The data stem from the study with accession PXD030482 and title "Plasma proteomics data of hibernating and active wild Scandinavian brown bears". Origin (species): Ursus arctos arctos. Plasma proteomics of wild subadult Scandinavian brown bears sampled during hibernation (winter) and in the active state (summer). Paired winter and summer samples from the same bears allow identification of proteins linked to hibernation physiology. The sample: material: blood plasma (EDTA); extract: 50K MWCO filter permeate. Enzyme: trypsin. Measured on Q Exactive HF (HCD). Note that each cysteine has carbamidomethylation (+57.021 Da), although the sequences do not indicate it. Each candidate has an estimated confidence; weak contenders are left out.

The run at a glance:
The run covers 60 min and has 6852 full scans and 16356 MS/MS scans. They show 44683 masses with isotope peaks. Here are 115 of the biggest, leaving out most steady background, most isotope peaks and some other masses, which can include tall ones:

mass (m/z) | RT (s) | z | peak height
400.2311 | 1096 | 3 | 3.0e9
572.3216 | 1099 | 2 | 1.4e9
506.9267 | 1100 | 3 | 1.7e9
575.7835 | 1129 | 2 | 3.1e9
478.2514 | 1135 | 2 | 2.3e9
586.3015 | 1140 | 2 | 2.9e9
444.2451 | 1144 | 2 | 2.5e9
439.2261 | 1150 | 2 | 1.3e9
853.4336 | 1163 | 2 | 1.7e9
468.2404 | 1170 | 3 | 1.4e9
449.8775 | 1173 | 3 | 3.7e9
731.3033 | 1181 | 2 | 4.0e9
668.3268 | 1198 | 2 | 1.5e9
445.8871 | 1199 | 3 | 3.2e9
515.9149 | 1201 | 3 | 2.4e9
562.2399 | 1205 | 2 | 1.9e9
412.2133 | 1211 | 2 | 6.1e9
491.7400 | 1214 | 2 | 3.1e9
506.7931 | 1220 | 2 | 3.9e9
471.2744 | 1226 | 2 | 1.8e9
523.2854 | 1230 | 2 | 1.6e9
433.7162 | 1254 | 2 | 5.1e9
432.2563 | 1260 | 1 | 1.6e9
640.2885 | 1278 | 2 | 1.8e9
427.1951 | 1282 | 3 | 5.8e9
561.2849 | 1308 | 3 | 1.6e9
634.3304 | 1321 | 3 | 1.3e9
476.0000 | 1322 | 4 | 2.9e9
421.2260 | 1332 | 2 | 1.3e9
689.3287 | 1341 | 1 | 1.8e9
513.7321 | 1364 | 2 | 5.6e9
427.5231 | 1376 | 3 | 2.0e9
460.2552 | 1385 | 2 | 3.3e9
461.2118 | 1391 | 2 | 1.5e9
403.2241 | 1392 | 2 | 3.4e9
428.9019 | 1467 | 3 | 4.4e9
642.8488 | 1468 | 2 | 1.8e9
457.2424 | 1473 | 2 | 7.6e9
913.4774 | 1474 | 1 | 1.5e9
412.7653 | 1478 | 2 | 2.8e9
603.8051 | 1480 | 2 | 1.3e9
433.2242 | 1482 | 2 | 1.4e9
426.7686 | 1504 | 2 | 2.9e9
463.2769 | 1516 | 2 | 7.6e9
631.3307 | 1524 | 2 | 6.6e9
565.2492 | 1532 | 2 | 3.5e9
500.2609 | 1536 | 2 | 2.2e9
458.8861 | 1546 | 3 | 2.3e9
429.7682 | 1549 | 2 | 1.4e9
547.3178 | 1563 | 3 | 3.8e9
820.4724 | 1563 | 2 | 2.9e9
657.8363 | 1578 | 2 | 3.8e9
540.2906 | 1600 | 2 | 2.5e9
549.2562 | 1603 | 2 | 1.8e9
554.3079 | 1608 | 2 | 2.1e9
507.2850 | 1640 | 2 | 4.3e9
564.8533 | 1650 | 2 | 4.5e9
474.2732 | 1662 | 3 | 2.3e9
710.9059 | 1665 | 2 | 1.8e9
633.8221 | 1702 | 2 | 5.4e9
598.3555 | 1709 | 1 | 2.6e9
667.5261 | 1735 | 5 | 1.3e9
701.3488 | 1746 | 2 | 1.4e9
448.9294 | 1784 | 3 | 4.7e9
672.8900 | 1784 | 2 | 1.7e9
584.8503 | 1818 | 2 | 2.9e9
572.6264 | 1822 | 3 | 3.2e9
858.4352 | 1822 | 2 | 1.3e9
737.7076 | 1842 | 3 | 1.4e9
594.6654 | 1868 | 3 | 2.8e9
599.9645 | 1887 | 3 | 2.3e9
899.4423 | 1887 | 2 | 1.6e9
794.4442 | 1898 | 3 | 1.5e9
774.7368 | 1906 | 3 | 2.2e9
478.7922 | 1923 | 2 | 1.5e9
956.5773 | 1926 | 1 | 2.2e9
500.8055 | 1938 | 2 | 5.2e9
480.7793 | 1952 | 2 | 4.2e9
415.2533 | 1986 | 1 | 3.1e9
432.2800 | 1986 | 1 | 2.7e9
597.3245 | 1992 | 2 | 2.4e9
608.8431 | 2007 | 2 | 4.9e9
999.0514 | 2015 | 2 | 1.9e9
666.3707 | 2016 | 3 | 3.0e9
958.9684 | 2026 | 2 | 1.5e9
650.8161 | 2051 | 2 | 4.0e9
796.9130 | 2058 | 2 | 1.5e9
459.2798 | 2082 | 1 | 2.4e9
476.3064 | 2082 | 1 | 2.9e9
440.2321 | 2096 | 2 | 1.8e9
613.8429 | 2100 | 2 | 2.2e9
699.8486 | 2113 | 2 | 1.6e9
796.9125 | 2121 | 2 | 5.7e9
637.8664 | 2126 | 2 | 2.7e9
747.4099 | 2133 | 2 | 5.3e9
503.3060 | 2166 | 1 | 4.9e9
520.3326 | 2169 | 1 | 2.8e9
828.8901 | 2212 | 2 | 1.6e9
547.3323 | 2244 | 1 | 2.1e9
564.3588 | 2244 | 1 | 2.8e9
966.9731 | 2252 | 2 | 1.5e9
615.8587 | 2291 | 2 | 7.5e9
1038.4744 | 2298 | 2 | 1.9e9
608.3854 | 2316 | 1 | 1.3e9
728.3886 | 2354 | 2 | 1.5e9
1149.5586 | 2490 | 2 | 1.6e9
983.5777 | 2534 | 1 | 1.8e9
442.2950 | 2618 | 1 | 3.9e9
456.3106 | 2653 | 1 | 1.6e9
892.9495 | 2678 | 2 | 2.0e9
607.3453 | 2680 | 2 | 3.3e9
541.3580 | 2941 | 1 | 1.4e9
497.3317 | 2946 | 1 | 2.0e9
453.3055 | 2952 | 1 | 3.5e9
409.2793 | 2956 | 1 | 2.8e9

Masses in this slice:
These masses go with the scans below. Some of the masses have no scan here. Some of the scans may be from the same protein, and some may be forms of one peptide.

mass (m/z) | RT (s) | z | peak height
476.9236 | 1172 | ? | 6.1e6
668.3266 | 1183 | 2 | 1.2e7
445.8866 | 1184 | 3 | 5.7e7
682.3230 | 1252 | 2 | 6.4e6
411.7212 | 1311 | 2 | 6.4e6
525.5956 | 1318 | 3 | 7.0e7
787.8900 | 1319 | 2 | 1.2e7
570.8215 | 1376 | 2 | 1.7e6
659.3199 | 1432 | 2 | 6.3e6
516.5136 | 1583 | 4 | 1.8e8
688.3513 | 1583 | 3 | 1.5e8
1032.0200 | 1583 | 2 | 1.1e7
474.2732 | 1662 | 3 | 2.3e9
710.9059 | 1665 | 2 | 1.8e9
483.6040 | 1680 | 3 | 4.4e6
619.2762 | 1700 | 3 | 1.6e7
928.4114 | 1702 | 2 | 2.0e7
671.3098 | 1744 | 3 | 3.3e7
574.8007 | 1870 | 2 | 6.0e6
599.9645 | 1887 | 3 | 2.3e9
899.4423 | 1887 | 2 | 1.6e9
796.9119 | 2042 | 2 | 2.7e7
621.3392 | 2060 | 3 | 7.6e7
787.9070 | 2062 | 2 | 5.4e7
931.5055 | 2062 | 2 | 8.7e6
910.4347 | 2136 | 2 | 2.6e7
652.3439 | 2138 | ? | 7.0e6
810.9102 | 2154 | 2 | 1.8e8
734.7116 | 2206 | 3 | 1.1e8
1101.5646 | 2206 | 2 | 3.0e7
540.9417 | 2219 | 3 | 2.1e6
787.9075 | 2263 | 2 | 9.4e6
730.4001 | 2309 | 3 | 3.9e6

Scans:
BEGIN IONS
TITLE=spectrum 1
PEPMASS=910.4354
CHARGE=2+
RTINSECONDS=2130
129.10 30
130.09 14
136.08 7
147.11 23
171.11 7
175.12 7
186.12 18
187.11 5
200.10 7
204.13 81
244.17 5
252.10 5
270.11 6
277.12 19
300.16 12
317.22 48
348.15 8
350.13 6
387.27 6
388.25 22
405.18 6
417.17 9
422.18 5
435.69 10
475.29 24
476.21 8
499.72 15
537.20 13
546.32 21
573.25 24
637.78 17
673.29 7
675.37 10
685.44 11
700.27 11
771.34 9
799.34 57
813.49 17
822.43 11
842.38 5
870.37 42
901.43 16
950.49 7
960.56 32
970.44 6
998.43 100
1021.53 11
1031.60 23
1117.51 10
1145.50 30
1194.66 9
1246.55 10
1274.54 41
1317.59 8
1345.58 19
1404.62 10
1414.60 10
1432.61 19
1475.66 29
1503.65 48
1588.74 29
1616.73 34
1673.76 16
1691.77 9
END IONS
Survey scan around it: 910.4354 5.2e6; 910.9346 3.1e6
Sequence: EGGRDYVAQFEASALGK and a sodium ion in place of a proton (+21.982 Da), position not fixed by the fragments
Match confidence: 60%
Other candidates: GEGRDYVAQFEASALGK and a sodium ion in place of a proton (+21.982 Da), position not fixed by the fragments (25%)
Annotation, taking the likeliest candidate:
mz,ion
147.11,y1
204.13,y2
317.22,y3
388.25,y4
475.29,y5
546.32,y6
675.37,y7
822.43,y8
950.49,y9
1021.53,y10
422.18,b4
537.20,b5
700.27,b6
799.34,b7
870.37,b8
435.69,b8^2
998.43,b9
499.72,b9^2
1145.50,b10
573.25,b10^2
1274.54,b11
637.78,b11^2
1345.58,b12
673.29,b12^2
1432.61,b13
1503.65,b14
1616.73,b15
1673.76,b16
129.10,y1-18
130.09,y1-17
186.12,y2-18
187.11,y2-17
1414.60,b13-18
771.34,a7
842.38,a8
970.44,a9
1117.51,a10
1246.55,a11
1317.59,a12
1404.62,a13
1475.66,a14
1588.74,a15
901.43,precursor-18^2
171.11,internal-VA
200.10,internal-AQ
277.12,internal-FE
348.15,internal-FEA
405.18,internal-QFE
476.21,internal-AQFE
136.08,Imm-Y

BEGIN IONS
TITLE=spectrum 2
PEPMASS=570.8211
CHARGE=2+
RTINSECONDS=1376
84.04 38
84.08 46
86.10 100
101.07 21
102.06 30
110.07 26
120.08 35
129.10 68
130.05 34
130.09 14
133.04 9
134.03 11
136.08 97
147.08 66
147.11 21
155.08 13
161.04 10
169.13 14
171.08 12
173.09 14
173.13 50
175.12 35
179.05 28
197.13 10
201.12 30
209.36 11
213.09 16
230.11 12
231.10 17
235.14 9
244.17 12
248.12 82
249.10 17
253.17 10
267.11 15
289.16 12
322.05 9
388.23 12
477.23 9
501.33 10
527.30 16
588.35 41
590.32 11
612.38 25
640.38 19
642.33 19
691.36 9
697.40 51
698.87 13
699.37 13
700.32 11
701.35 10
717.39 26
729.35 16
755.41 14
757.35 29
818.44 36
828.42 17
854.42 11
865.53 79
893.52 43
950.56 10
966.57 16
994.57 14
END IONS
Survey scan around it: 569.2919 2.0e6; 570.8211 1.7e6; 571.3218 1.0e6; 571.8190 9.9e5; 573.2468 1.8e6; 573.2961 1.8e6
Sequence: LREQIGPVTQ
Match confidence: 99%
Annotation:
mz,ion
147.08,y1
248.12,y2
527.30,b4
640.38,b5
697.40,b6
893.52,b8
994.57,b9
130.05,y1-17
230.11,y2-18
231.10,y2-17
253.17,b2-17
612.38,a5
865.53,a8
966.57,a9
84.04,Imm-E-18
86.10,Imm-L/I
101.07,Imm-Q
102.06,Imm-E

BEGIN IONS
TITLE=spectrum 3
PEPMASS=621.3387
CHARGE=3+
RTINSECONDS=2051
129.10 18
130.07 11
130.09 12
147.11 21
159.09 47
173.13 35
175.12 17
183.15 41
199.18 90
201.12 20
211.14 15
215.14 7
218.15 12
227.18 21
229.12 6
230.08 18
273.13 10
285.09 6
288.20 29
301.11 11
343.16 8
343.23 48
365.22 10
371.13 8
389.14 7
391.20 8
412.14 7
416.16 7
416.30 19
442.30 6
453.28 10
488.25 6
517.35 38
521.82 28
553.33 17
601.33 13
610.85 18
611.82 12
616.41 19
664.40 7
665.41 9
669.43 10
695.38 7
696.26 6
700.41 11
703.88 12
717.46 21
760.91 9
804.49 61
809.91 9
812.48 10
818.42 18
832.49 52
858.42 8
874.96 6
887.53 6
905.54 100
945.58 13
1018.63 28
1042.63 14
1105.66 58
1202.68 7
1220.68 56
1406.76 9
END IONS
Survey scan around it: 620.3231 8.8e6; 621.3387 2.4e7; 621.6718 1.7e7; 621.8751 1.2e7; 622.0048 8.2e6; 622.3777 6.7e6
Sequence: LLDNWDSLTSTVTKLR
Match confidence: 99%
Annotation:
mz,ion
175.12,y1
288.20,y2
416.30,y3
517.35,y4
616.41,y5
717.46,y6
804.49,y7
905.54,y8
453.28,y8^2
1018.63,y9
1105.66,y10
553.33,y10^2
1220.68,y11
610.85,y11^2
1406.76,y12
703.88,y12^2
760.91,y13^2
818.42,y14^2
874.96,y15^2
227.18,b2
887.53,y8-18
1202.68,y11-18
809.91,y14-17^2
199.18,a2
173.13,internal-SL-28
201.12,internal-SL
215.14,internal-LT
229.12,internal-LD
230.08,internal-DN
343.23,internal-TKL
371.13,internal-WDS-18
389.14,internal-WDS
416.16,internal-DNW
442.30,internal-VTKL
159.09,Imm-W

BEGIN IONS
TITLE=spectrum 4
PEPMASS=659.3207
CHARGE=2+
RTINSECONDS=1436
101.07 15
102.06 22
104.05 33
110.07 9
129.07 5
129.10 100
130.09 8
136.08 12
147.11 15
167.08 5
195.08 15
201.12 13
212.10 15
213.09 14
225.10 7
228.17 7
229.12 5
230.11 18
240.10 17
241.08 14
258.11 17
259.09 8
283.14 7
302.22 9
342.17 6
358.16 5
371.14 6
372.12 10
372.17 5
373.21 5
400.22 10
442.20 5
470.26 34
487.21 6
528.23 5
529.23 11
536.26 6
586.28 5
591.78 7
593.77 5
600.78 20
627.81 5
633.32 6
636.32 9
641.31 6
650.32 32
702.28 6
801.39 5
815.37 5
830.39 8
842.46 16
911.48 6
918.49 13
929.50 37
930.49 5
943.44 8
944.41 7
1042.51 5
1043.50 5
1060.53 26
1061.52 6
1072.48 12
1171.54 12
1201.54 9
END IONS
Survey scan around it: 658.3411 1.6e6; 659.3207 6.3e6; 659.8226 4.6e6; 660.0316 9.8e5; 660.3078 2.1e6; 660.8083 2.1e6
Sequence: QEMSKDLEE(-h2o)VK
Match confidence: 60%
Other candidates: QEMSKDLE(-h2o)EVK (15%)
Annotation, taking the likeliest candidate:
mz,ion
147.11,y1
842.46,y7
929.50,y8
1060.53,y9
258.11,b2
1072.48,b9
1171.54,b10
586.28,b10^2
129.10,y1-18
130.09,y1-17
228.17,y2-18
911.48,y8-18
1042.51,y9-18
1043.50,y9-17
240.10,b2-18
241.08,b2-17
371.14,b3-18
372.12,b3-17
702.28,b6-17
815.37,b7-17
943.44,b8-18
944.41,b8-17
528.23,b9-17^2
101.07,a1
230.11,a2
650.32,precursor-18^2
201.12,internal-DL-28
229.12,internal-DL
358.16,internal-DLE
102.06,Imm-E
104.05,Imm-M

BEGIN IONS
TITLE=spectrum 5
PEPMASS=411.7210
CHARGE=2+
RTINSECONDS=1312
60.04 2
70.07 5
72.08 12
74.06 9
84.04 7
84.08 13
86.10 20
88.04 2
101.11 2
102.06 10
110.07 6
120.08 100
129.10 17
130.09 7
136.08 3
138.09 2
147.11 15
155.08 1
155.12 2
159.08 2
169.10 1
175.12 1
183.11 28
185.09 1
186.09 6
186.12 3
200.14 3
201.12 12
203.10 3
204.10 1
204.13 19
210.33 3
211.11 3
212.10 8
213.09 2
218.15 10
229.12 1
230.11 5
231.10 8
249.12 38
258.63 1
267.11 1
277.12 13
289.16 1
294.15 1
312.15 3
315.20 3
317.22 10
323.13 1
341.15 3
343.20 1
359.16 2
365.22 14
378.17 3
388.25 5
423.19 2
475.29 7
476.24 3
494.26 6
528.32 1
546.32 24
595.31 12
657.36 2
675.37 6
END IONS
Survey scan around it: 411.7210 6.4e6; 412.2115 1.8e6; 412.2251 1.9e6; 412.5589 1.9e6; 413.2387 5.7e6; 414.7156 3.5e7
Sequence: FEASALGK
Match confidence: 99%
Annotation:
mz,ion
147.11,y1
204.13,y2
317.22,y3
388.25,y4
475.29,y5
546.32,y6
675.37,y7
277.12,b2
129.10,y1-18
130.09,y1-17
186.12,y2-18
528.32,y6-18
657.36,y7-18
249.12,a2
159.08,internal-AS
212.10,internal-ASA-18
230.11,internal-ASA
343.20,internal-ASAL
359.16,internal-EASA
60.04,Imm-S
84.04,Imm-E-18
84.08,Imm-K-17
86.10,Imm-L/I
101.11,Imm-K
102.06,Imm-E
120.08,Imm-F

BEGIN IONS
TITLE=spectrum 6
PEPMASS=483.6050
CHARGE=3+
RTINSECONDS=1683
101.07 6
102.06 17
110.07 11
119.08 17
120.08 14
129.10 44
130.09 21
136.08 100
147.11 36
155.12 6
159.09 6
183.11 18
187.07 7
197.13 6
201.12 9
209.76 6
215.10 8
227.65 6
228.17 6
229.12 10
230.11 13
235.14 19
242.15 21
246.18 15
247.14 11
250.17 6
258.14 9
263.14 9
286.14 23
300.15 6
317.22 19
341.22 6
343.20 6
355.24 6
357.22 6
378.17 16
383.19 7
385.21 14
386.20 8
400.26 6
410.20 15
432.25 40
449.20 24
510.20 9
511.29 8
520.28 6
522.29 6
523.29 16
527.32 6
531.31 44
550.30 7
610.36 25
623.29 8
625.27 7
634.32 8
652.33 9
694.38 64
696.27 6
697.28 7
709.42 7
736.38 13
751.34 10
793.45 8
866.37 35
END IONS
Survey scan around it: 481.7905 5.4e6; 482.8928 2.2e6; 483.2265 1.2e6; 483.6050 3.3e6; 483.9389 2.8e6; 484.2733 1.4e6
Sequence: VKDLAT(fo)VYVDAVK
Match confidence: 75%
Annotation:
mz,ion
147.11,y1
246.18,y2
317.22,y3
432.25,y4
531.31,y5
694.38,y6
793.45,y7
228.17,b2
343.20,b3
527.32,b5
129.10,y1-18
130.09,y1-17
286.14,internal-VDA
300.15,internal-DLA
357.22,internal-KDL
378.17,internal-YVD
385.21,internal-VDAV
449.20,internal-YVDA
136.08,Imm-Y

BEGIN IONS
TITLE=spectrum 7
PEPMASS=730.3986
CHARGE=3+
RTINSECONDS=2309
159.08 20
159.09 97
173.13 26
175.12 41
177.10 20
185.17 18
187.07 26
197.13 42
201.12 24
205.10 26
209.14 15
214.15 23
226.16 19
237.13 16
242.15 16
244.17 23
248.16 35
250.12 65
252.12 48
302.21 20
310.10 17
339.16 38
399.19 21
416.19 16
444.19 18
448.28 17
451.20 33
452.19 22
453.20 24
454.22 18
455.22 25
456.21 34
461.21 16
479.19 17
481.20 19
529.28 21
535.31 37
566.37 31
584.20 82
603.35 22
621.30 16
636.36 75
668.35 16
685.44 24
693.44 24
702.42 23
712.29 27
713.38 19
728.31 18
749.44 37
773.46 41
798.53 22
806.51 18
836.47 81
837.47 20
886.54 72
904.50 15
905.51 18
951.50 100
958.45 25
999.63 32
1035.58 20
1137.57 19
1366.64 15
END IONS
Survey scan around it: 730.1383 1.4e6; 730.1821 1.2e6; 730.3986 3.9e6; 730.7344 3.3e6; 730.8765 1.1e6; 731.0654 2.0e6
Sequence: QLNLKLLDNWDSLTSTVTK
Match confidence: 99%
Annotation:
mz,ion
248.16,y2
448.28,y4
535.31,y5
636.36,y6
749.44,y7
836.47,y8
951.50,y9
1137.57,y10
242.15,b2
339.16,b3-17
693.44,b6-17
806.51,b7-17
1035.58,b9-17
214.15,a2
159.09,Imm-W

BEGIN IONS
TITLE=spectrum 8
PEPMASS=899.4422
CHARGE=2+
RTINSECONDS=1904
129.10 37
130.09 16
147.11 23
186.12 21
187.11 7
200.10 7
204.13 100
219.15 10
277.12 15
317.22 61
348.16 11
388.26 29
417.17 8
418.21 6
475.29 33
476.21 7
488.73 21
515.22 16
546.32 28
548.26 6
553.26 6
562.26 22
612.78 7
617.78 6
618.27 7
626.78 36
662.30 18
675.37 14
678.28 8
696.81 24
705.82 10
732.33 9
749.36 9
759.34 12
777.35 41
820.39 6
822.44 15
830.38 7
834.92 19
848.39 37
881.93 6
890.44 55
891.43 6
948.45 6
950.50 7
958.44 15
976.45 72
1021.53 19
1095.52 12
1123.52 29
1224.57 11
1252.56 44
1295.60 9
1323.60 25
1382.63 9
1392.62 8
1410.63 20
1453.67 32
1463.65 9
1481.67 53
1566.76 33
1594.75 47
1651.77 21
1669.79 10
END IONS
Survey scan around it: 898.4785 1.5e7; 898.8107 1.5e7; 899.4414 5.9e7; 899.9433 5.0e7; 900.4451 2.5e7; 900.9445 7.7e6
Relative to scan 5, the neutral mass is about 975.44 Da heavier. The peaks in common include that scan's y1, y2, y3, y4, y5, y6 and y7. Moved by the same mass: scan 5's b2 to 1252.56 (b11 here).
Sequence: EGGRDYVAQFEASALGK
Match confidence: 99%
Annotation:
mz,ion
147.11,y1
204.13,y2
317.22,y3
388.26,y4
475.29,y5
546.32,y6
675.37,y7
822.44,y8
950.50,y9
1021.53,y10
834.92,y16^2
515.22,b5
678.28,b6
777.35,b7
848.39,b8
976.45,b9
488.73,b9^2
1123.52,b10
562.26,b10^2
1252.56,b11
626.78,b11^2
1323.60,b12
662.30,b12^2
1410.63,b13
705.82,b13^2
1481.67,b14
1594.75,b15
1651.77,b16
129.10,y1-18
130.09,y1-17
186.12,y2-18
187.11,y2-17
759.34,b7-18
830.38,b8-18
958.44,b9-18
553.26,b10-18^2
617.78,b11-18^2
618.27,b11-17^2
1392.62,b13-18
696.81,b13-18^2
1463.65,b14-18
732.33,b14-18^2
749.36,a7
820.39,a8
948.45,a9
1095.52,a10
1224.57,a11
1295.60,a12
1382.63,a13
1453.67,a14
1566.76,a15
890.44,precursor-18^2
200.10,internal-AQ
277.12,internal-FE
348.16,internal-FEA
476.21,internal-AQFE

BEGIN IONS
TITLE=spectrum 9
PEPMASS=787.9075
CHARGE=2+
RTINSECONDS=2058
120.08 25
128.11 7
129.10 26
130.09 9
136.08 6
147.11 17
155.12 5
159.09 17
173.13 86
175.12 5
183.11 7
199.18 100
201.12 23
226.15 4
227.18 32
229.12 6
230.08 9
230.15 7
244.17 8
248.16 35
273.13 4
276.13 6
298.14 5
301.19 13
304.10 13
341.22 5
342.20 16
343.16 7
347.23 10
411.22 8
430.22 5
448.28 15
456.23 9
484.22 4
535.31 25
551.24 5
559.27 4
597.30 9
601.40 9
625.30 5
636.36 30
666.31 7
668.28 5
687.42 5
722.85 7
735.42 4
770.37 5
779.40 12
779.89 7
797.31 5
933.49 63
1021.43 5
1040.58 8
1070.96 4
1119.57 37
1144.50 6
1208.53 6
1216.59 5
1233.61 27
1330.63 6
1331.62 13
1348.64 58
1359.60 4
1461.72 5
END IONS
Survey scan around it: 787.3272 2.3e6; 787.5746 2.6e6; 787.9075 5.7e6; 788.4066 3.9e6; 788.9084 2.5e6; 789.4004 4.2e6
Sequence: LLDNWD(-h2o)SLTSTVTK
Match confidence: 45%
Other candidates: LLDNWDS(-h2o)LTSTVTK (40%)
Annotation, taking the likeliest candidate:
mz,ion
147.11,y1
248.16,y2
347.23,y3
448.28,y4
535.31,y5
636.36,y6
933.49,y9
1119.57,y10
1233.61,y11
1348.64,y12
1461.72,y13
227.18,b2
342.20,b3
129.10,y1-18
130.09,y1-17
230.15,y2-18
1216.59,y11-17
1330.63,y12-18
1331.62,y12-17
666.31,y12-17^2
722.85,y13-17^2
625.30,b5-17
199.18,a2
173.13,internal-SL-28
183.11,internal-SL-18
201.12,internal-SL
229.12,internal-LD
230.08,internal-DN
298.14,internal-D(-h2o)SL
343.16,internal-LDN
159.09,Imm-W

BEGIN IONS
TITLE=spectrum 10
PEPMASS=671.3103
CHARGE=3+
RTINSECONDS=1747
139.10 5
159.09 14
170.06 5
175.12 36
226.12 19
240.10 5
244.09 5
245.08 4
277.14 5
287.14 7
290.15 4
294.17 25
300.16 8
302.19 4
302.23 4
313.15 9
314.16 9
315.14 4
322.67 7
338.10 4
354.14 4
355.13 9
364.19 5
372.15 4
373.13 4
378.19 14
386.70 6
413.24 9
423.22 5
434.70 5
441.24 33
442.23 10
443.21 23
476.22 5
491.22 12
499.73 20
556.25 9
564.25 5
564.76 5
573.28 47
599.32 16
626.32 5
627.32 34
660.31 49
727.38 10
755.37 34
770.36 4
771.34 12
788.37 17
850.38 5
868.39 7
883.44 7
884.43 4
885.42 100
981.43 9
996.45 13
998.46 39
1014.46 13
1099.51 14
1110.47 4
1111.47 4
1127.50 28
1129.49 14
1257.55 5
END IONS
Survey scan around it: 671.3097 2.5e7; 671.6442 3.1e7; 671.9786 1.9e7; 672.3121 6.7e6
Sequence: RHFWQQDEPQSPWDR
Match confidence: 99%
Annotation:
mz,ion
175.12,y1
290.15,y2
476.22,y3
573.28,y4
287.14,y4^2
660.31,y5
788.37,y6
885.42,y7
443.21,y7^2
1014.46,y8
1129.49,y9
1257.55,y10
294.17,b2
441.24,b3
627.32,b4
314.16,b4^2
755.37,b5
378.19,b5^2
883.44,b6
998.46,b7
499.73,b7^2
1127.50,b8
564.25,b8^2
556.25,y4-17
770.36,y6-18
771.34,y6-17
868.39,y7-17
434.70,y7-17^2
996.45,y8-18
1111.47,y9-18
277.14,b2-17
423.22,b3-18
981.43,b7-17
491.22,b7-17^2
1110.47,b8-17
413.24,a3
599.32,a4
727.38,a5
1099.51,a8
226.12,internal-PQ
244.09,internal-QD
245.08,internal-DE
313.15,internal-PQS
315.14,internal-WQ
355.13,internal-QDE-18
372.15,internal-QQD
373.13,internal-QDE
159.09,Imm-W
564.76,b8^2 13C

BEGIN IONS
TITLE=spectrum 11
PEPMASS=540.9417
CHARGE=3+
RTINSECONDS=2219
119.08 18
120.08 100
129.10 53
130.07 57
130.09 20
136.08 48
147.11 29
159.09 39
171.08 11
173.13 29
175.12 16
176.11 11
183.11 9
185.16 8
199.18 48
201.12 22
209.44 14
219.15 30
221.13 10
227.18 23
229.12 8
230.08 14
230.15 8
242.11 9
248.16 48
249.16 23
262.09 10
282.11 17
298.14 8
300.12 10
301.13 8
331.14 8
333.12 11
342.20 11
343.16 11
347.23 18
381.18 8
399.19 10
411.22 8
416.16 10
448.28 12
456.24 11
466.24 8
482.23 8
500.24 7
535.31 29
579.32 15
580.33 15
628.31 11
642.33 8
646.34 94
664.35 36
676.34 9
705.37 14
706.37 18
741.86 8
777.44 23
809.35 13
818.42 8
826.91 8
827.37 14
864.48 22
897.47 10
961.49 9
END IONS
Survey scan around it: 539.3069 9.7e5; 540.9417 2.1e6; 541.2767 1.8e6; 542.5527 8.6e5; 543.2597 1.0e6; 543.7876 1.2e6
Relative to scan 3, this peptide measures about 241.19 Da lighter. Shared peaks include that scan's b2. Moved by the same mass: scan 3's y8 to 664.35 (y6 here), y9 to 777.44 (y7 here), y10 to 864.48 (y8 here).
Sequence: LLDNWDSLT(fo)STVTK
Match confidence: 85%
Annotation:
mz,ion
147.11,y1
248.16,y2
347.23,y3
448.28,y4
535.31,y5
664.35,y6
777.44,y7
864.48,y8
227.18,b2
342.20,b3
456.24,b4
642.33,b5
129.10,y1-18
130.09,y1-17
230.15,y2-18
646.34,y6-18
961.49,y9-18
199.18,a2
343.16,internal-LDN
416.16,internal-DNW
159.09,Imm-W

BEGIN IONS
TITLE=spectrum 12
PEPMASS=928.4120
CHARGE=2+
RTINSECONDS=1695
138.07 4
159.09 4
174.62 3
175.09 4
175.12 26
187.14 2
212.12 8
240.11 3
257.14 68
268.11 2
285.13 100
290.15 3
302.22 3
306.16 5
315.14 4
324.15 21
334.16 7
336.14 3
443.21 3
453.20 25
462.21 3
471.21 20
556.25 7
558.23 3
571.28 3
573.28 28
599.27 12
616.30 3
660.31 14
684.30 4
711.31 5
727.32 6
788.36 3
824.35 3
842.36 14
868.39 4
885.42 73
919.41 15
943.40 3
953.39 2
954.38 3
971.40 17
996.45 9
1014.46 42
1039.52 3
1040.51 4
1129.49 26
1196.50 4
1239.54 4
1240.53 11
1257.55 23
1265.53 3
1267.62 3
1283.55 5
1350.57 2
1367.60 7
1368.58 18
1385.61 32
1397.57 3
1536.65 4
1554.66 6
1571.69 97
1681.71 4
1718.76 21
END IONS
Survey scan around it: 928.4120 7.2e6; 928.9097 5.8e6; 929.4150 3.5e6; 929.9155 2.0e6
Compared with scan 10, the neutral mass is about 156.10 Da lighter. Recurring here: scan 10's y4, y5, y6, y7, y7^2, y8, y9 and y10. Shifted by that mass: that scan's b3 to 285.13 (b2 here), b4 to 471.21 (b3 here), b5 to 599.27 (b4 here), b7 to 842.36 (b6 here), b8 to 971.40 (b7 here).
Sequence: HFWQQDEPQSPWDR
Match confidence: 99%
Annotation:
mz,ion
175.12,y1
290.15,y2
573.28,y4
660.31,y5
788.36,y6
885.42,y7
443.21,y7^2
1014.46,y8
1129.49,y9
1257.55,y10
1385.61,y11
1571.69,y12
1718.76,y13
285.13,b2
471.21,b3
599.27,b4
842.36,b6
971.40,b7
1196.50,b9
1283.55,b10
1681.71,b13
556.25,y4-17
868.39,y7-17
996.45,y8-18
1239.54,y10-18
1240.53,y10-17
1367.60,y11-18
1368.58,y11-17
684.30,y11-18^2
1554.66,y12-17
453.20,b3-18
824.35,b6-18
953.39,b7-18
954.38,b7-17
1265.53,b10-18
257.14,a2
571.28,a4
943.40,a7
919.41,precursor-18^2
306.16,internal-FW-28
315.14,internal-WQ
334.16,internal-FW
462.21,internal-FWQ
558.23,internal-WQQD
711.31,internal-PQSPWD
159.09,Imm-W

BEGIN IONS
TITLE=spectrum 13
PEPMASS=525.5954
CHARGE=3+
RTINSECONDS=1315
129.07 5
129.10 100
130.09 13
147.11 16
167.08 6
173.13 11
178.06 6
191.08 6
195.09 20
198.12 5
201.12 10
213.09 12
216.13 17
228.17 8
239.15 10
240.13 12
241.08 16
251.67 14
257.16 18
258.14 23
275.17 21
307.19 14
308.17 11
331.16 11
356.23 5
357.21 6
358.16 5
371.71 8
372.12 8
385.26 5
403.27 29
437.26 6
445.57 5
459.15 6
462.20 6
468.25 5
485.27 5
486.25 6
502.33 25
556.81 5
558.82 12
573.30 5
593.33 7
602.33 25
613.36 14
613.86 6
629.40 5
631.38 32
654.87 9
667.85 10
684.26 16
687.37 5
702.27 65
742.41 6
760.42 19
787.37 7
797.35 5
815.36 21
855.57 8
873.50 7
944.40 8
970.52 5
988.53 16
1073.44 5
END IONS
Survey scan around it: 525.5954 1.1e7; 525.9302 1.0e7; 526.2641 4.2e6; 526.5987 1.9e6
Sequence: (pyro)-QEMSKDLEEVKQK
Match confidence: 99%
Annotation:
mz,ion
147.11,y1
275.17,y2
403.27,y3
502.33,y4
251.67,y4^2
631.38,y5
760.42,y6
873.50,y7
437.26,y7^2
988.53,y8
558.82,y9^2
602.33,y10^2
667.85,y11^2
445.57,y11^3
241.08,b2
372.12,b3
459.15,b4
702.27,b6
815.36,b7
944.40,b8
1073.44,b9
129.10,y1-18
130.09,y1-17
257.16,y2-18
258.14,y2-17
385.26,y3-18
613.36,y5-18
307.19,y5-18^2
742.41,y6-18
371.71,y6-18^2
970.52,y8-18
486.25,y8-17^2
593.33,y10-18^2
684.26,b6-18
797.35,b7-18
213.09,a2
787.37,a7
198.12,internal-SK-18
216.13,internal-SK
228.17,internal-VK
331.16,internal-SKD
356.23,internal-VKQ
357.21,internal-KDL
358.16,internal-DLE
462.20,internal-MSKD

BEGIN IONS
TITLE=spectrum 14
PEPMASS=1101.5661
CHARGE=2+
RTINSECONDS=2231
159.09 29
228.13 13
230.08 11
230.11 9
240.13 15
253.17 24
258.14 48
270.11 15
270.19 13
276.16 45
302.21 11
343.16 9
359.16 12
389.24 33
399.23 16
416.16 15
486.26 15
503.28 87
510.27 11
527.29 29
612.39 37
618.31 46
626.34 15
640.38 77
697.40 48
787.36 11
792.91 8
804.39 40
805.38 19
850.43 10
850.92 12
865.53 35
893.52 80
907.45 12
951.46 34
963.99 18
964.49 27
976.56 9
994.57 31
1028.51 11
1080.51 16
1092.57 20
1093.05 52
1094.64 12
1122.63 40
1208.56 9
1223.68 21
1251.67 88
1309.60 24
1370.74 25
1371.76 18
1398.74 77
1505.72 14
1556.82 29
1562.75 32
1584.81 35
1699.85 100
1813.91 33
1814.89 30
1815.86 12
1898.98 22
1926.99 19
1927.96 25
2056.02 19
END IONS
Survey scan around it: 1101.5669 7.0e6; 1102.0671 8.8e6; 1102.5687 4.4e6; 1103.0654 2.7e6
Against scan 2, the neutral mass is about 1061.49 Da heavier. Shared peaks include scan 2's b4, b5, b6, b8 and b9. Moved by the same mass: that scan's y1 to 1208.56 (y9 here), y2 to 1309.60 (y10 here).
Sequence: LREQIGPVTQEFWDNLEK
Match confidence: 99%
Annotation:
mz,ion
276.16,y2
389.24,y3
503.28,y4
618.31,y5
804.39,y6
951.46,y7
1080.51,y8
1208.56,y9
1309.60,y10
1505.72,y12
1562.75,y13
270.19,b2
399.23,b3
527.29,b4
640.38,b5
697.40,b6
893.52,b8
994.57,b9
1122.63,b10
1251.67,b11
626.34,b11^2
1398.74,b12
1584.81,b13
792.91,b13^2
1699.85,b14
850.43,b14^2
907.45,b15^2
963.99,b16^2
2056.02,b17
1028.51,b17^2
258.14,y2-18
486.26,y4-17
787.36,y6-17
253.17,b2-17
510.27,b4-17
976.56,b9-18
865.53,a8
1094.64,a10
1223.68,a11
1370.74,a12
1556.82,a13
1092.57,precursor-18^2
1093.05,precursor-17^2
228.13,internal-NL
230.08,internal-DN
230.11,internal-TQ
343.16,internal-DNL
359.16,internal-TQE
416.16,internal-WDN
159.09,Imm-W
850.92,b14^2 13C
964.49,b16^2 13C

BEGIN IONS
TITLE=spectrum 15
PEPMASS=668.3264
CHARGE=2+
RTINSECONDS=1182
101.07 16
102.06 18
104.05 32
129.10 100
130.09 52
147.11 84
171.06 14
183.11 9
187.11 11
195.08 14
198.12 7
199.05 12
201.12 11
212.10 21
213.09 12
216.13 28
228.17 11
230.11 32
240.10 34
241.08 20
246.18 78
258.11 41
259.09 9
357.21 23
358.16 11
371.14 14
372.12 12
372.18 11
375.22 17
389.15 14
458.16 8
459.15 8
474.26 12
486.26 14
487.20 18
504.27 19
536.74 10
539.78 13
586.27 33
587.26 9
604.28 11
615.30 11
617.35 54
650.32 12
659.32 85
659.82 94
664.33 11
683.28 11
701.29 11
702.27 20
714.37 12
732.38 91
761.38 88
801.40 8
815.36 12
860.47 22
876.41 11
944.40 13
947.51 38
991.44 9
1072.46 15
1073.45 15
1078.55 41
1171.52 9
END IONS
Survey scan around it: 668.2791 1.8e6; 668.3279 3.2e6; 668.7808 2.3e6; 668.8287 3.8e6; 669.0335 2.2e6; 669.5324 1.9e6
Sequence: QEMSKDLEEVK
Match confidence: 99%
Annotation:
mz,ion
147.11,y1
246.18,y2
375.22,y3
504.27,y4
617.35,y5
732.38,y6
860.47,y7
947.51,y8
474.26,y8^2
1078.55,y9
539.78,y9^2
258.11,b2
389.15,b3
129.10,y1-18
130.09,y1-17
228.17,y2-18
357.21,y3-18
486.26,y4-18
714.37,y6-18
240.10,b2-18
241.08,b2-17
371.14,b3-18
372.12,b3-17
586.27,b5-18
701.29,b6-18
702.27,b6-17
815.36,b7-17
944.40,b8-17
1072.46,b9-18
1073.45,b9-17
536.74,b9-18^2
1171.52,b10-18
101.07,a1
230.11,a2
659.32,precursor-18^2
659.82,precursor-17^2
198.12,internal-SK-18
216.13,internal-SK
259.09,internal-EE
358.16,internal-DLE
372.18,internal-LEE
487.20,internal-DLEE
102.06,Imm-E
104.05,Imm-M

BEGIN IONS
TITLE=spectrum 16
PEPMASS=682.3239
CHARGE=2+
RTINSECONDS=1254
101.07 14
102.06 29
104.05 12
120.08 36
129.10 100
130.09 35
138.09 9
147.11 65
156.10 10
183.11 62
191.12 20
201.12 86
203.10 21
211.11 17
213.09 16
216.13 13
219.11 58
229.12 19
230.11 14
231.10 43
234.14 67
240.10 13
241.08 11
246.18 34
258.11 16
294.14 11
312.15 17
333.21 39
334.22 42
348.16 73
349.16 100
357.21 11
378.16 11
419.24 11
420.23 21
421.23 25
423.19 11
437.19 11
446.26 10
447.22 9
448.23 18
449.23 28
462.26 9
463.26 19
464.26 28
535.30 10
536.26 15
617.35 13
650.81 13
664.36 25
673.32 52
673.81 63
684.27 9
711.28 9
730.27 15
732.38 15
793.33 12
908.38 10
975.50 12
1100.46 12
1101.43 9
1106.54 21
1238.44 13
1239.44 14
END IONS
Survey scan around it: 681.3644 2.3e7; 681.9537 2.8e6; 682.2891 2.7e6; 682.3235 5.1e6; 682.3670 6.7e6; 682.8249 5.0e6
Relative to scan 15, the neutral mass is about 27.99 Da heavier. Shared peaks include scan 15's b2, y1, y2, y5 and y6. Shifted by that mass: scan 15's y8 to 975.50, y9 to 1106.54.
Sequence: QEMS(fo)KDLEEVK
Match confidence: 80%
Other candidates: QEMSK(fo)DLEEVK (10%)
Annotation, taking the likeliest candidate:
mz,ion
147.11,y1
246.18,y2
617.35,y5
732.38,y6
975.50,y8
1106.54,y9
258.11,b2
129.10,y1-18
130.09,y1-17
357.21,y3-18
240.10,b2-18
241.08,b2-17
730.27,b6-17
1100.46,b9-18
1101.43,b9-17
101.07,a1
230.11,a2
673.32,precursor-18^2
673.81,precursor-17^2
102.06,Imm-E
104.05,Imm-M

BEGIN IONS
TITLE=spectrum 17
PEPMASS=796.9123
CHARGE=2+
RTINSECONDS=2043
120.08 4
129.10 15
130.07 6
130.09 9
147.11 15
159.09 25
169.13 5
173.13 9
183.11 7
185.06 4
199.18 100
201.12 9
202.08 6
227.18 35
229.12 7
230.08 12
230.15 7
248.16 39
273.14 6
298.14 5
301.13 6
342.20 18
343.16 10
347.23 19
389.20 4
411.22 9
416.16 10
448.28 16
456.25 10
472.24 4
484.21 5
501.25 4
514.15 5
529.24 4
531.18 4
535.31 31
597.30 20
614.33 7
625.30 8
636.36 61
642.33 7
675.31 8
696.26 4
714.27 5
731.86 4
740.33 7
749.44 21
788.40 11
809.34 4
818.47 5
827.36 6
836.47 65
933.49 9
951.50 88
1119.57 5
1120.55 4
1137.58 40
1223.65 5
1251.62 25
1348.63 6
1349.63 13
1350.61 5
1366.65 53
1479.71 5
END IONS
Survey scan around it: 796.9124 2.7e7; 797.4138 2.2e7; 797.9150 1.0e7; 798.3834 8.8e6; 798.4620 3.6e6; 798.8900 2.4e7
Relative to scan 11, this peptide measures about 27.99 Da lighter. Recurring here: scan 11's b3, b4, b5, y1, y2, y3, y4 and y5. Shifted by that mass: scan 11's y6 to 636.36, y7 to 749.44, y8 to 836.47.
Sequence: LLDNWDSLTSTVTK
Match confidence: 99%
Annotation:
mz,ion
147.11,y1
248.16,y2
347.23,y3
448.28,y4
535.31,y5
636.36,y6
749.44,y7
836.47,y8
951.50,y9
1137.58,y10
1251.62,y11
1366.65,y12
227.18,b2
342.20,b3
456.25,b4
642.33,b5
129.10,y1-18
130.09,y1-17
230.15,y2-18
818.47,y8-18
933.49,y9-18
1119.57,y10-18
1120.55,y10-17
1348.63,y12-18
1349.63,y12-17
675.31,y12-17^2
731.86,y13-17^2
625.30,b5-17
740.33,b6-17
827.36,b7-17
199.18,a2
614.33,a5
788.40,precursor-17^2
173.13,internal-SL-28
183.11,internal-SL-18
201.12,internal-SL
202.08,internal-DN-28
229.12,internal-LD
230.08,internal-DN
273.14,internal-NW-28
301.13,internal-NW
343.16,internal-LDN
389.20,internal-SLTS
416.16,internal-DNW
529.24,internal-LDNW
531.18,internal-DNWD
159.09,Imm-W

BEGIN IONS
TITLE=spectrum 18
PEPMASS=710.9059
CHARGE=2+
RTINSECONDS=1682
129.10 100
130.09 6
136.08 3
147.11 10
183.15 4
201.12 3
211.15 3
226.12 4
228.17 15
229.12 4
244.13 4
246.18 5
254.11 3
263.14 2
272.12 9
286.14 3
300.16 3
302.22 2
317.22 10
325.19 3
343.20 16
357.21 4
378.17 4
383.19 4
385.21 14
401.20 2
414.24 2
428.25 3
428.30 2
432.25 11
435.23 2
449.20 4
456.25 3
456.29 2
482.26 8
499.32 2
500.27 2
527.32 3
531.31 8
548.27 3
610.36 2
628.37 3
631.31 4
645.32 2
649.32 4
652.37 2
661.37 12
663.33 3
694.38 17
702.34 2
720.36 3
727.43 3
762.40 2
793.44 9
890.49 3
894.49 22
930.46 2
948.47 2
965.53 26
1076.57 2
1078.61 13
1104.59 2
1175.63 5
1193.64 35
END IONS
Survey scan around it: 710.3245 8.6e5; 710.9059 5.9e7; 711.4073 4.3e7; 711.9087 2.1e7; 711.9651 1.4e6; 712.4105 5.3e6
Sequence: VKDLATVYVDAVK
Match confidence: 99%
Annotation:
mz,ion
147.11,y1
246.18,y2
317.22,y3
432.25,y4
531.31,y5
694.38,y6
793.44,y7
894.49,y8
965.53,y9
1078.61,y10
1193.64,y11
661.37,y12^2
228.17,b2
343.20,b3
456.29,b4
527.32,b5
628.37,b6
727.43,b7
890.49,b8
1104.59,b10
1175.63,b11
129.10,y1-18
130.09,y1-17
414.24,y4-18
652.37,y12-18^2
211.15,b2-17
325.19,b3-18
610.36,b6-18
499.32,a5
201.12,internal-TV
229.12,internal-DL
244.13,internal-KD
263.14,internal-VY
286.14,internal-VDA
300.16,internal-DLA
357.21,internal-KDL
378.17,internal-YVD
385.21,internal-VDAV
401.20,internal-DLAT
428.25,internal-KDLA
435.23,internal-ATVY
449.20,internal-YVDA
136.08,Imm-Y

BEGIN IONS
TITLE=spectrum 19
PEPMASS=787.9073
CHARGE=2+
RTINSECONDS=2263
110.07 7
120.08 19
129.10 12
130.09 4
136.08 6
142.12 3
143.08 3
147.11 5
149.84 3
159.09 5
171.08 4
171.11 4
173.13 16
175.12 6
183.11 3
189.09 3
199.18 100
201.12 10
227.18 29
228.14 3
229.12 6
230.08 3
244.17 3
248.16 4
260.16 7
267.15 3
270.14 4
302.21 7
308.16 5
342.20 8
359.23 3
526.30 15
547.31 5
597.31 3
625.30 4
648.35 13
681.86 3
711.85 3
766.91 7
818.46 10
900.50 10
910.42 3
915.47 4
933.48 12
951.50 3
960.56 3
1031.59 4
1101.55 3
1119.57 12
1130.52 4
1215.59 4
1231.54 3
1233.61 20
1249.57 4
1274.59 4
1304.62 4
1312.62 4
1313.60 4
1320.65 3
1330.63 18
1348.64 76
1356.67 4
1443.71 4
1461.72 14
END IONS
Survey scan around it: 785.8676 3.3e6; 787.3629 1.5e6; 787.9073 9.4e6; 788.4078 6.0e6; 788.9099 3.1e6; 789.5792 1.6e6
Sequence: LLDNWDS(-h2o)LTSTVTK
Match confidence: 25%
Other candidates: LLDNWDSLTS(-h2o)TVTK (25%); LLDNWDSLT(-h2o)STVTK (20%); LLDNWDSLTST(-h2o)VTK (15%)
Annotation, taking the likeliest candidate:
mz,ion
147.11,y1
248.16,y2
818.46,y8
933.48,y9
1119.57,y10
1233.61,y11
1348.64,y12
1461.72,y13
227.18,b2
342.20,b3
129.10,y1-18
130.09,y1-17
915.47,y9-18
1101.55,y10-18
1215.59,y11-18
1330.63,y12-18
1443.71,y13-18
625.30,b5-17
199.18,a2
171.08,internal-TS-18
173.13,internal-TV-28
183.11,internal-S(-h2o)L
189.09,internal-TS
201.12,internal-TV
229.12,internal-LD
230.08,internal-DN
159.09,Imm-W

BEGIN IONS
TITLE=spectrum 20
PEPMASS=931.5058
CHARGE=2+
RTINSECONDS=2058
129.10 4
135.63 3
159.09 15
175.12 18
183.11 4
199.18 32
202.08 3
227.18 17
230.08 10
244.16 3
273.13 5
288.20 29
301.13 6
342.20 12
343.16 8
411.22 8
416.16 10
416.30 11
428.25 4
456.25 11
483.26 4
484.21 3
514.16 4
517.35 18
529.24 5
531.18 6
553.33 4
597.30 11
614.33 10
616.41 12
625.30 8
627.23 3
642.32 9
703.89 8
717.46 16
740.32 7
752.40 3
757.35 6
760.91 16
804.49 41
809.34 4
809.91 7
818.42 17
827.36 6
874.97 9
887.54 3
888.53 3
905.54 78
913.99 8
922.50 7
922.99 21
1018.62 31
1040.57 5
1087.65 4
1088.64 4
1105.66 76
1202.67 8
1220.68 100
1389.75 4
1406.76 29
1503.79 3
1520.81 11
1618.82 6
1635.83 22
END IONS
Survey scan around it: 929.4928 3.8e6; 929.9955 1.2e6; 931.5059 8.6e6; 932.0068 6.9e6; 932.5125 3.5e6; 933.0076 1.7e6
The same neutral mass as scan 3, in a different charge state and at about the same time. Shared peaks include that scan's y10, y10^2, y11, y12, y12^2, y13^2, y14^2 and y15^2.
Sequence: LLDNWDSLTSTVTKLR
Match confidence: 99%
Annotation:
mz,ion
175.12,y1
288.20,y2
416.30,y3
517.35,y4
616.41,y5
717.46,y6
804.49,y7
905.54,y8
1018.62,y9
1105.66,y10
553.33,y10^2
1220.68,y11
1406.76,y12
703.89,y12^2
1520.81,y13
760.91,y13^2
1635.83,y14
818.42,y14^2
874.97,y15^2
227.18,b2
342.20,b3
456.25,b4
642.32,b5
757.35,b6
887.54,y8-18
1087.65,y10-18
1202.67,y11-18
1389.75,y12-17
1503.79,y13-17
752.40,y13-17^2
1618.82,y14-17
809.91,y14-17^2
625.30,b5-17
740.32,b6-17
827.36,b7-17
199.18,a2
428.25,a4
614.33,a5
922.50,precursor-18^2
922.99,precursor-17^2
202.08,internal-DN-28
230.08,internal-DN
273.13,internal-NW-28
301.13,internal-NW
343.16,internal-LDN
416.16,internal-DNW
529.24,internal-LDNW
531.18,internal-DNWD
159.09,Imm-W

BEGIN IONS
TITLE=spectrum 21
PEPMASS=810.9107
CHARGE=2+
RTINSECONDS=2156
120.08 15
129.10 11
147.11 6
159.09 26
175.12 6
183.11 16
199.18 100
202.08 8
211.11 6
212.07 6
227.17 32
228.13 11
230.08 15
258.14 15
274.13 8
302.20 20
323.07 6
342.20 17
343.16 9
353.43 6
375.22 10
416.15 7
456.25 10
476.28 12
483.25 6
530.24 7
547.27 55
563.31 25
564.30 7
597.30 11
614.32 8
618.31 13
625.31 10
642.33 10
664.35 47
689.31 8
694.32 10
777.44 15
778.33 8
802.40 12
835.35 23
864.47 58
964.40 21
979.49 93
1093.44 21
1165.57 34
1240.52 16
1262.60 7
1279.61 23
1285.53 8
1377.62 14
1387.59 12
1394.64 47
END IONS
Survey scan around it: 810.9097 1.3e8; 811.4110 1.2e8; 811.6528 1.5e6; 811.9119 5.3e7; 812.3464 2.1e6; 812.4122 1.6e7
The same neutral mass as scan 11, at another charge. A modification may sit on another residue here, which would move the fragments between the two sites. Shared peaks include that scan's b2, b3, b4, b5, y1, y6, y7 and y8.
Sequence: LLDNWDSLTSTVT(fo)K
Match confidence: 90%
Annotation:
mz,ion
147.11,y1
375.22,y3
476.28,y4
563.31,y5
664.35,y6
777.44,y7
864.47,y8
979.49,y9
1165.57,y10
1279.61,y11
1394.64,y12
227.17,b2
342.20,b3
456.25,b4
642.33,b5
129.10,y1-18
258.14,y2-18
1262.60,y11-17
1377.62,y12-17
689.31,y12-17^2
625.31,b5-17
199.18,a2
802.40,precursor-17^2
202.08,internal-DN-28
230.08,internal-DN
343.16,internal-LDN
416.15,internal-DNW
159.09,Imm-W

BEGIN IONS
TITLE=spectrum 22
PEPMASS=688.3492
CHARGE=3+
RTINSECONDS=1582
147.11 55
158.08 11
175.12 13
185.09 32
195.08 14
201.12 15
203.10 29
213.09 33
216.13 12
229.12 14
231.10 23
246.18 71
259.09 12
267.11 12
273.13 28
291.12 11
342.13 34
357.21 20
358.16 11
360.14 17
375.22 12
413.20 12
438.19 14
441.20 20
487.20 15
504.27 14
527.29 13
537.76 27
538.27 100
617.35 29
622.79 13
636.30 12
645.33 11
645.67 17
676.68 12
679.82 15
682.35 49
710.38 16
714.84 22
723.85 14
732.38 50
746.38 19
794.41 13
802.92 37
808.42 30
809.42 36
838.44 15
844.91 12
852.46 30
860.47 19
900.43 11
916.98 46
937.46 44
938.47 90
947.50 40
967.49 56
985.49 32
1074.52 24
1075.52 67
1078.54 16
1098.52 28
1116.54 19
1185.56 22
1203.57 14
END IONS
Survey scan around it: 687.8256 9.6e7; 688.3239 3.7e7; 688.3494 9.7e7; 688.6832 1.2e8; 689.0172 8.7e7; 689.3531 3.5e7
Against scan 15, the neutral mass is about 727.39 Da heavier. The peaks in common include scan 15's y2, y3, y4, y5, y6, y7, y8 and y9. Shifted by that mass: that scan's b2 to 985.49 (b8 here), b3 to 1116.54 (b9 here).
Sequence: ETEVLRQEMSKDLEEVK
Match confidence: 99%
Annotation:
mz,ion
147.11,y1
246.18,y2
375.22,y3
504.27,y4
617.35,y5
732.38,y6
860.47,y7
947.50,y8
1078.54,y9
746.38,y12^2
802.92,y13^2
852.46,y14^2
916.98,y15^2
645.33,y16^3
231.10,b2
360.14,b3
985.49,b8
1116.54,b9
1203.57,b10
723.85,b12^2
844.91,b14^2
357.21,y3-18
794.41,y13-17^2
213.09,b2-18
342.13,b3-18
441.20,b4-18
710.38,b6-18
838.44,b7-18
1098.52,b9-18
1185.56,b10-18
714.84,b12-18^2
900.43,b15-18^2
203.10,a2
682.35,precursor-18^3
201.12,internal-EV-28
216.13,internal-SK
229.12,internal-EV
259.09,internal-EE
358.16,internal-DLE
487.20,internal-DLEE
527.29,internal-LRQE
645.67,y16^3 13C
Likely co-fragmented peptide: NWHEEVELYR [z=2] - y1 175.12, b3 438.19, y6 808.42, y7 937.46, y8 1074.52

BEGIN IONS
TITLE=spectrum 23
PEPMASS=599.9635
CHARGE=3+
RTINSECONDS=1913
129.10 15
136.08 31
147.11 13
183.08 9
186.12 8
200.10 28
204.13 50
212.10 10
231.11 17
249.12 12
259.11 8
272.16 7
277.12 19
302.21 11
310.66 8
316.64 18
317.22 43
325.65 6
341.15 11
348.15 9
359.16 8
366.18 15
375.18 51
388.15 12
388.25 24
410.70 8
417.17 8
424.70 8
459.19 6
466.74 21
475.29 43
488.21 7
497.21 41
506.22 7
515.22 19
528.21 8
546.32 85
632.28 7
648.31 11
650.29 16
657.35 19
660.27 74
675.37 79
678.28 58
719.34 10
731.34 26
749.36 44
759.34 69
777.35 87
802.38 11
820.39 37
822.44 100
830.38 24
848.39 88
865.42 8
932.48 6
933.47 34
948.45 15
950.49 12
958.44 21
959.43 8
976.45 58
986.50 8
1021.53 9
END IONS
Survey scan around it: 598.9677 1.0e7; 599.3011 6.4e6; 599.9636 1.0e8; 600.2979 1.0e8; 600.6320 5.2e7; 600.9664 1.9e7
Same neutral mass as scan 8, at another charge and at about the same time. Recurring here: that scan's y3, y4, y5, y6, y7, y8, y9 and y10.
Sequence: EGGRDYVAQFEASALGK
Match confidence: 99%
Annotation:
mz,ion
147.11,y1
204.13,y2
317.22,y3
388.25,y4
475.29,y5
546.32,y6
675.37,y7
822.44,y8
950.49,y9
1021.53,y10
515.22,b5
678.28,b6
777.35,b7
848.39,b8
424.70,b8^2
976.45,b9
129.10,y1-18
186.12,y2-18
657.35,y7-18
932.48,y9-18
933.47,y9-17
466.74,y9-18^2
497.21,b5-18
660.27,b6-18
759.34,b7-18
830.38,b8-18
958.44,b9-18
650.29,a6
749.36,a7
820.39,a8
948.45,a9
200.10,internal-AQ
249.12,internal-FE-28
259.11,internal-FE-18
272.16,internal-SAL
277.12,internal-FE
348.15,internal-FEA
359.16,internal-EASA
136.08,Imm-Y

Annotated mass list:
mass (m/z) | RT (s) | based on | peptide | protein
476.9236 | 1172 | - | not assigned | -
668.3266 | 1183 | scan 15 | QEMSKDLEEVK | APOA1
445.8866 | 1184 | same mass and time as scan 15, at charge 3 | QEMSKDLEEVK | APOA1
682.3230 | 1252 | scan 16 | QEMS(fo)KDLEEVK (site uncertain) | APOA1
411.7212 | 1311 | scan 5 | FEASALGK | APOA1
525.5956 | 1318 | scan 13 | (pyro)-QEMSKDLEEVKQK | APOA1
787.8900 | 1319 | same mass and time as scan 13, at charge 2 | (pyro)-QEMSKDLEEVKQK | APOA1
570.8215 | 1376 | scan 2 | LREQIGPVTQ | APOA1
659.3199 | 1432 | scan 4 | QEMSKDLEE(-h2o)VK (uncertain) | APOA1, if the peptide is right
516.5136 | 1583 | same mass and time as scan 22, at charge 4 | ETEVLRQEMSKDLEEVK | APOA1
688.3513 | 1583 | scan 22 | ETEVLRQEMSKDLEEVK | APOA1
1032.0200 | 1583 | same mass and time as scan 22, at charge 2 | ETEVLRQEMSKDLEEVK | APOA1
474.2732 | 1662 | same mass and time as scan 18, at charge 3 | VKDLATVYVDAVK | APOA1
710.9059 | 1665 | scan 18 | VKDLATVYVDAVK | APOA1
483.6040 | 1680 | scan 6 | VKDLAT(fo)VYVDAVK (uncertain) | APOA1, if the peptide is right
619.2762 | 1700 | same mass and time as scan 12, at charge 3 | HFWQQDEPQSPWDR | APOA1
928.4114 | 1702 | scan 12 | HFWQQDEPQSPWDR | APOA1
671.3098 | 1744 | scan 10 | RHFWQQDEPQSPWDR | APOA1
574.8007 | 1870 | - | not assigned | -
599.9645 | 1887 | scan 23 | EGGRDYVAQFEASALGK | APOA1
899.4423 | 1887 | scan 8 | EGGRDYVAQFEASALGK | APOA1
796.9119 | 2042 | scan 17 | LLDNWDSLTSTVTK | APOA1
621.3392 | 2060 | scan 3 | LLDNWDSLTSTVTKLR | APOA1
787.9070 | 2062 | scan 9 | LLDNWD(-h2o)SLTSTVTK (site uncertain) | APOA1
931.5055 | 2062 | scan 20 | LLDNWDSLTSTVTKLR | APOA1
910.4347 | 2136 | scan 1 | EGGRDYVAQFEASALGK, carrying a sodium ion in place of a proton (+21.982 Da) at an undetermined site (uncertain) | APOA1, if the peptide is right
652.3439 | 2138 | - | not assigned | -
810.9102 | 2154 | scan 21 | LLDNWDSLTSTVT(fo)K | APOA1
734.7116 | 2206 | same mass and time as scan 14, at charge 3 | LREQIGPVTQEFWDNLEK | APOA1
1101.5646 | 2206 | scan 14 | LREQIGPVTQEFWDNLEK | APOA1
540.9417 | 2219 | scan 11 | LLDNWDSLT(fo)STVTK | APOA1
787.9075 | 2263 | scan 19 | LLDNWDS(-h2o)LTSTVTK (site uncertain) | APOA1
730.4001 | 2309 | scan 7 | QLNLKLLDNWDSLTSTVTK | APOA1

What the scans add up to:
- Scans 2, 3, 5, 7, 8, 9, 10, 11, 12, 13, 14, 15, 16, 17, 18, 19, 20, 21, 22 and 23: 13 peptides of Apolipoprotein A-I (APOA1, A0A452S0P0, Ursus americanus). These scans cover residues 19-119 of its 266 residues. Scans 1, 4 and 6 may belong here too.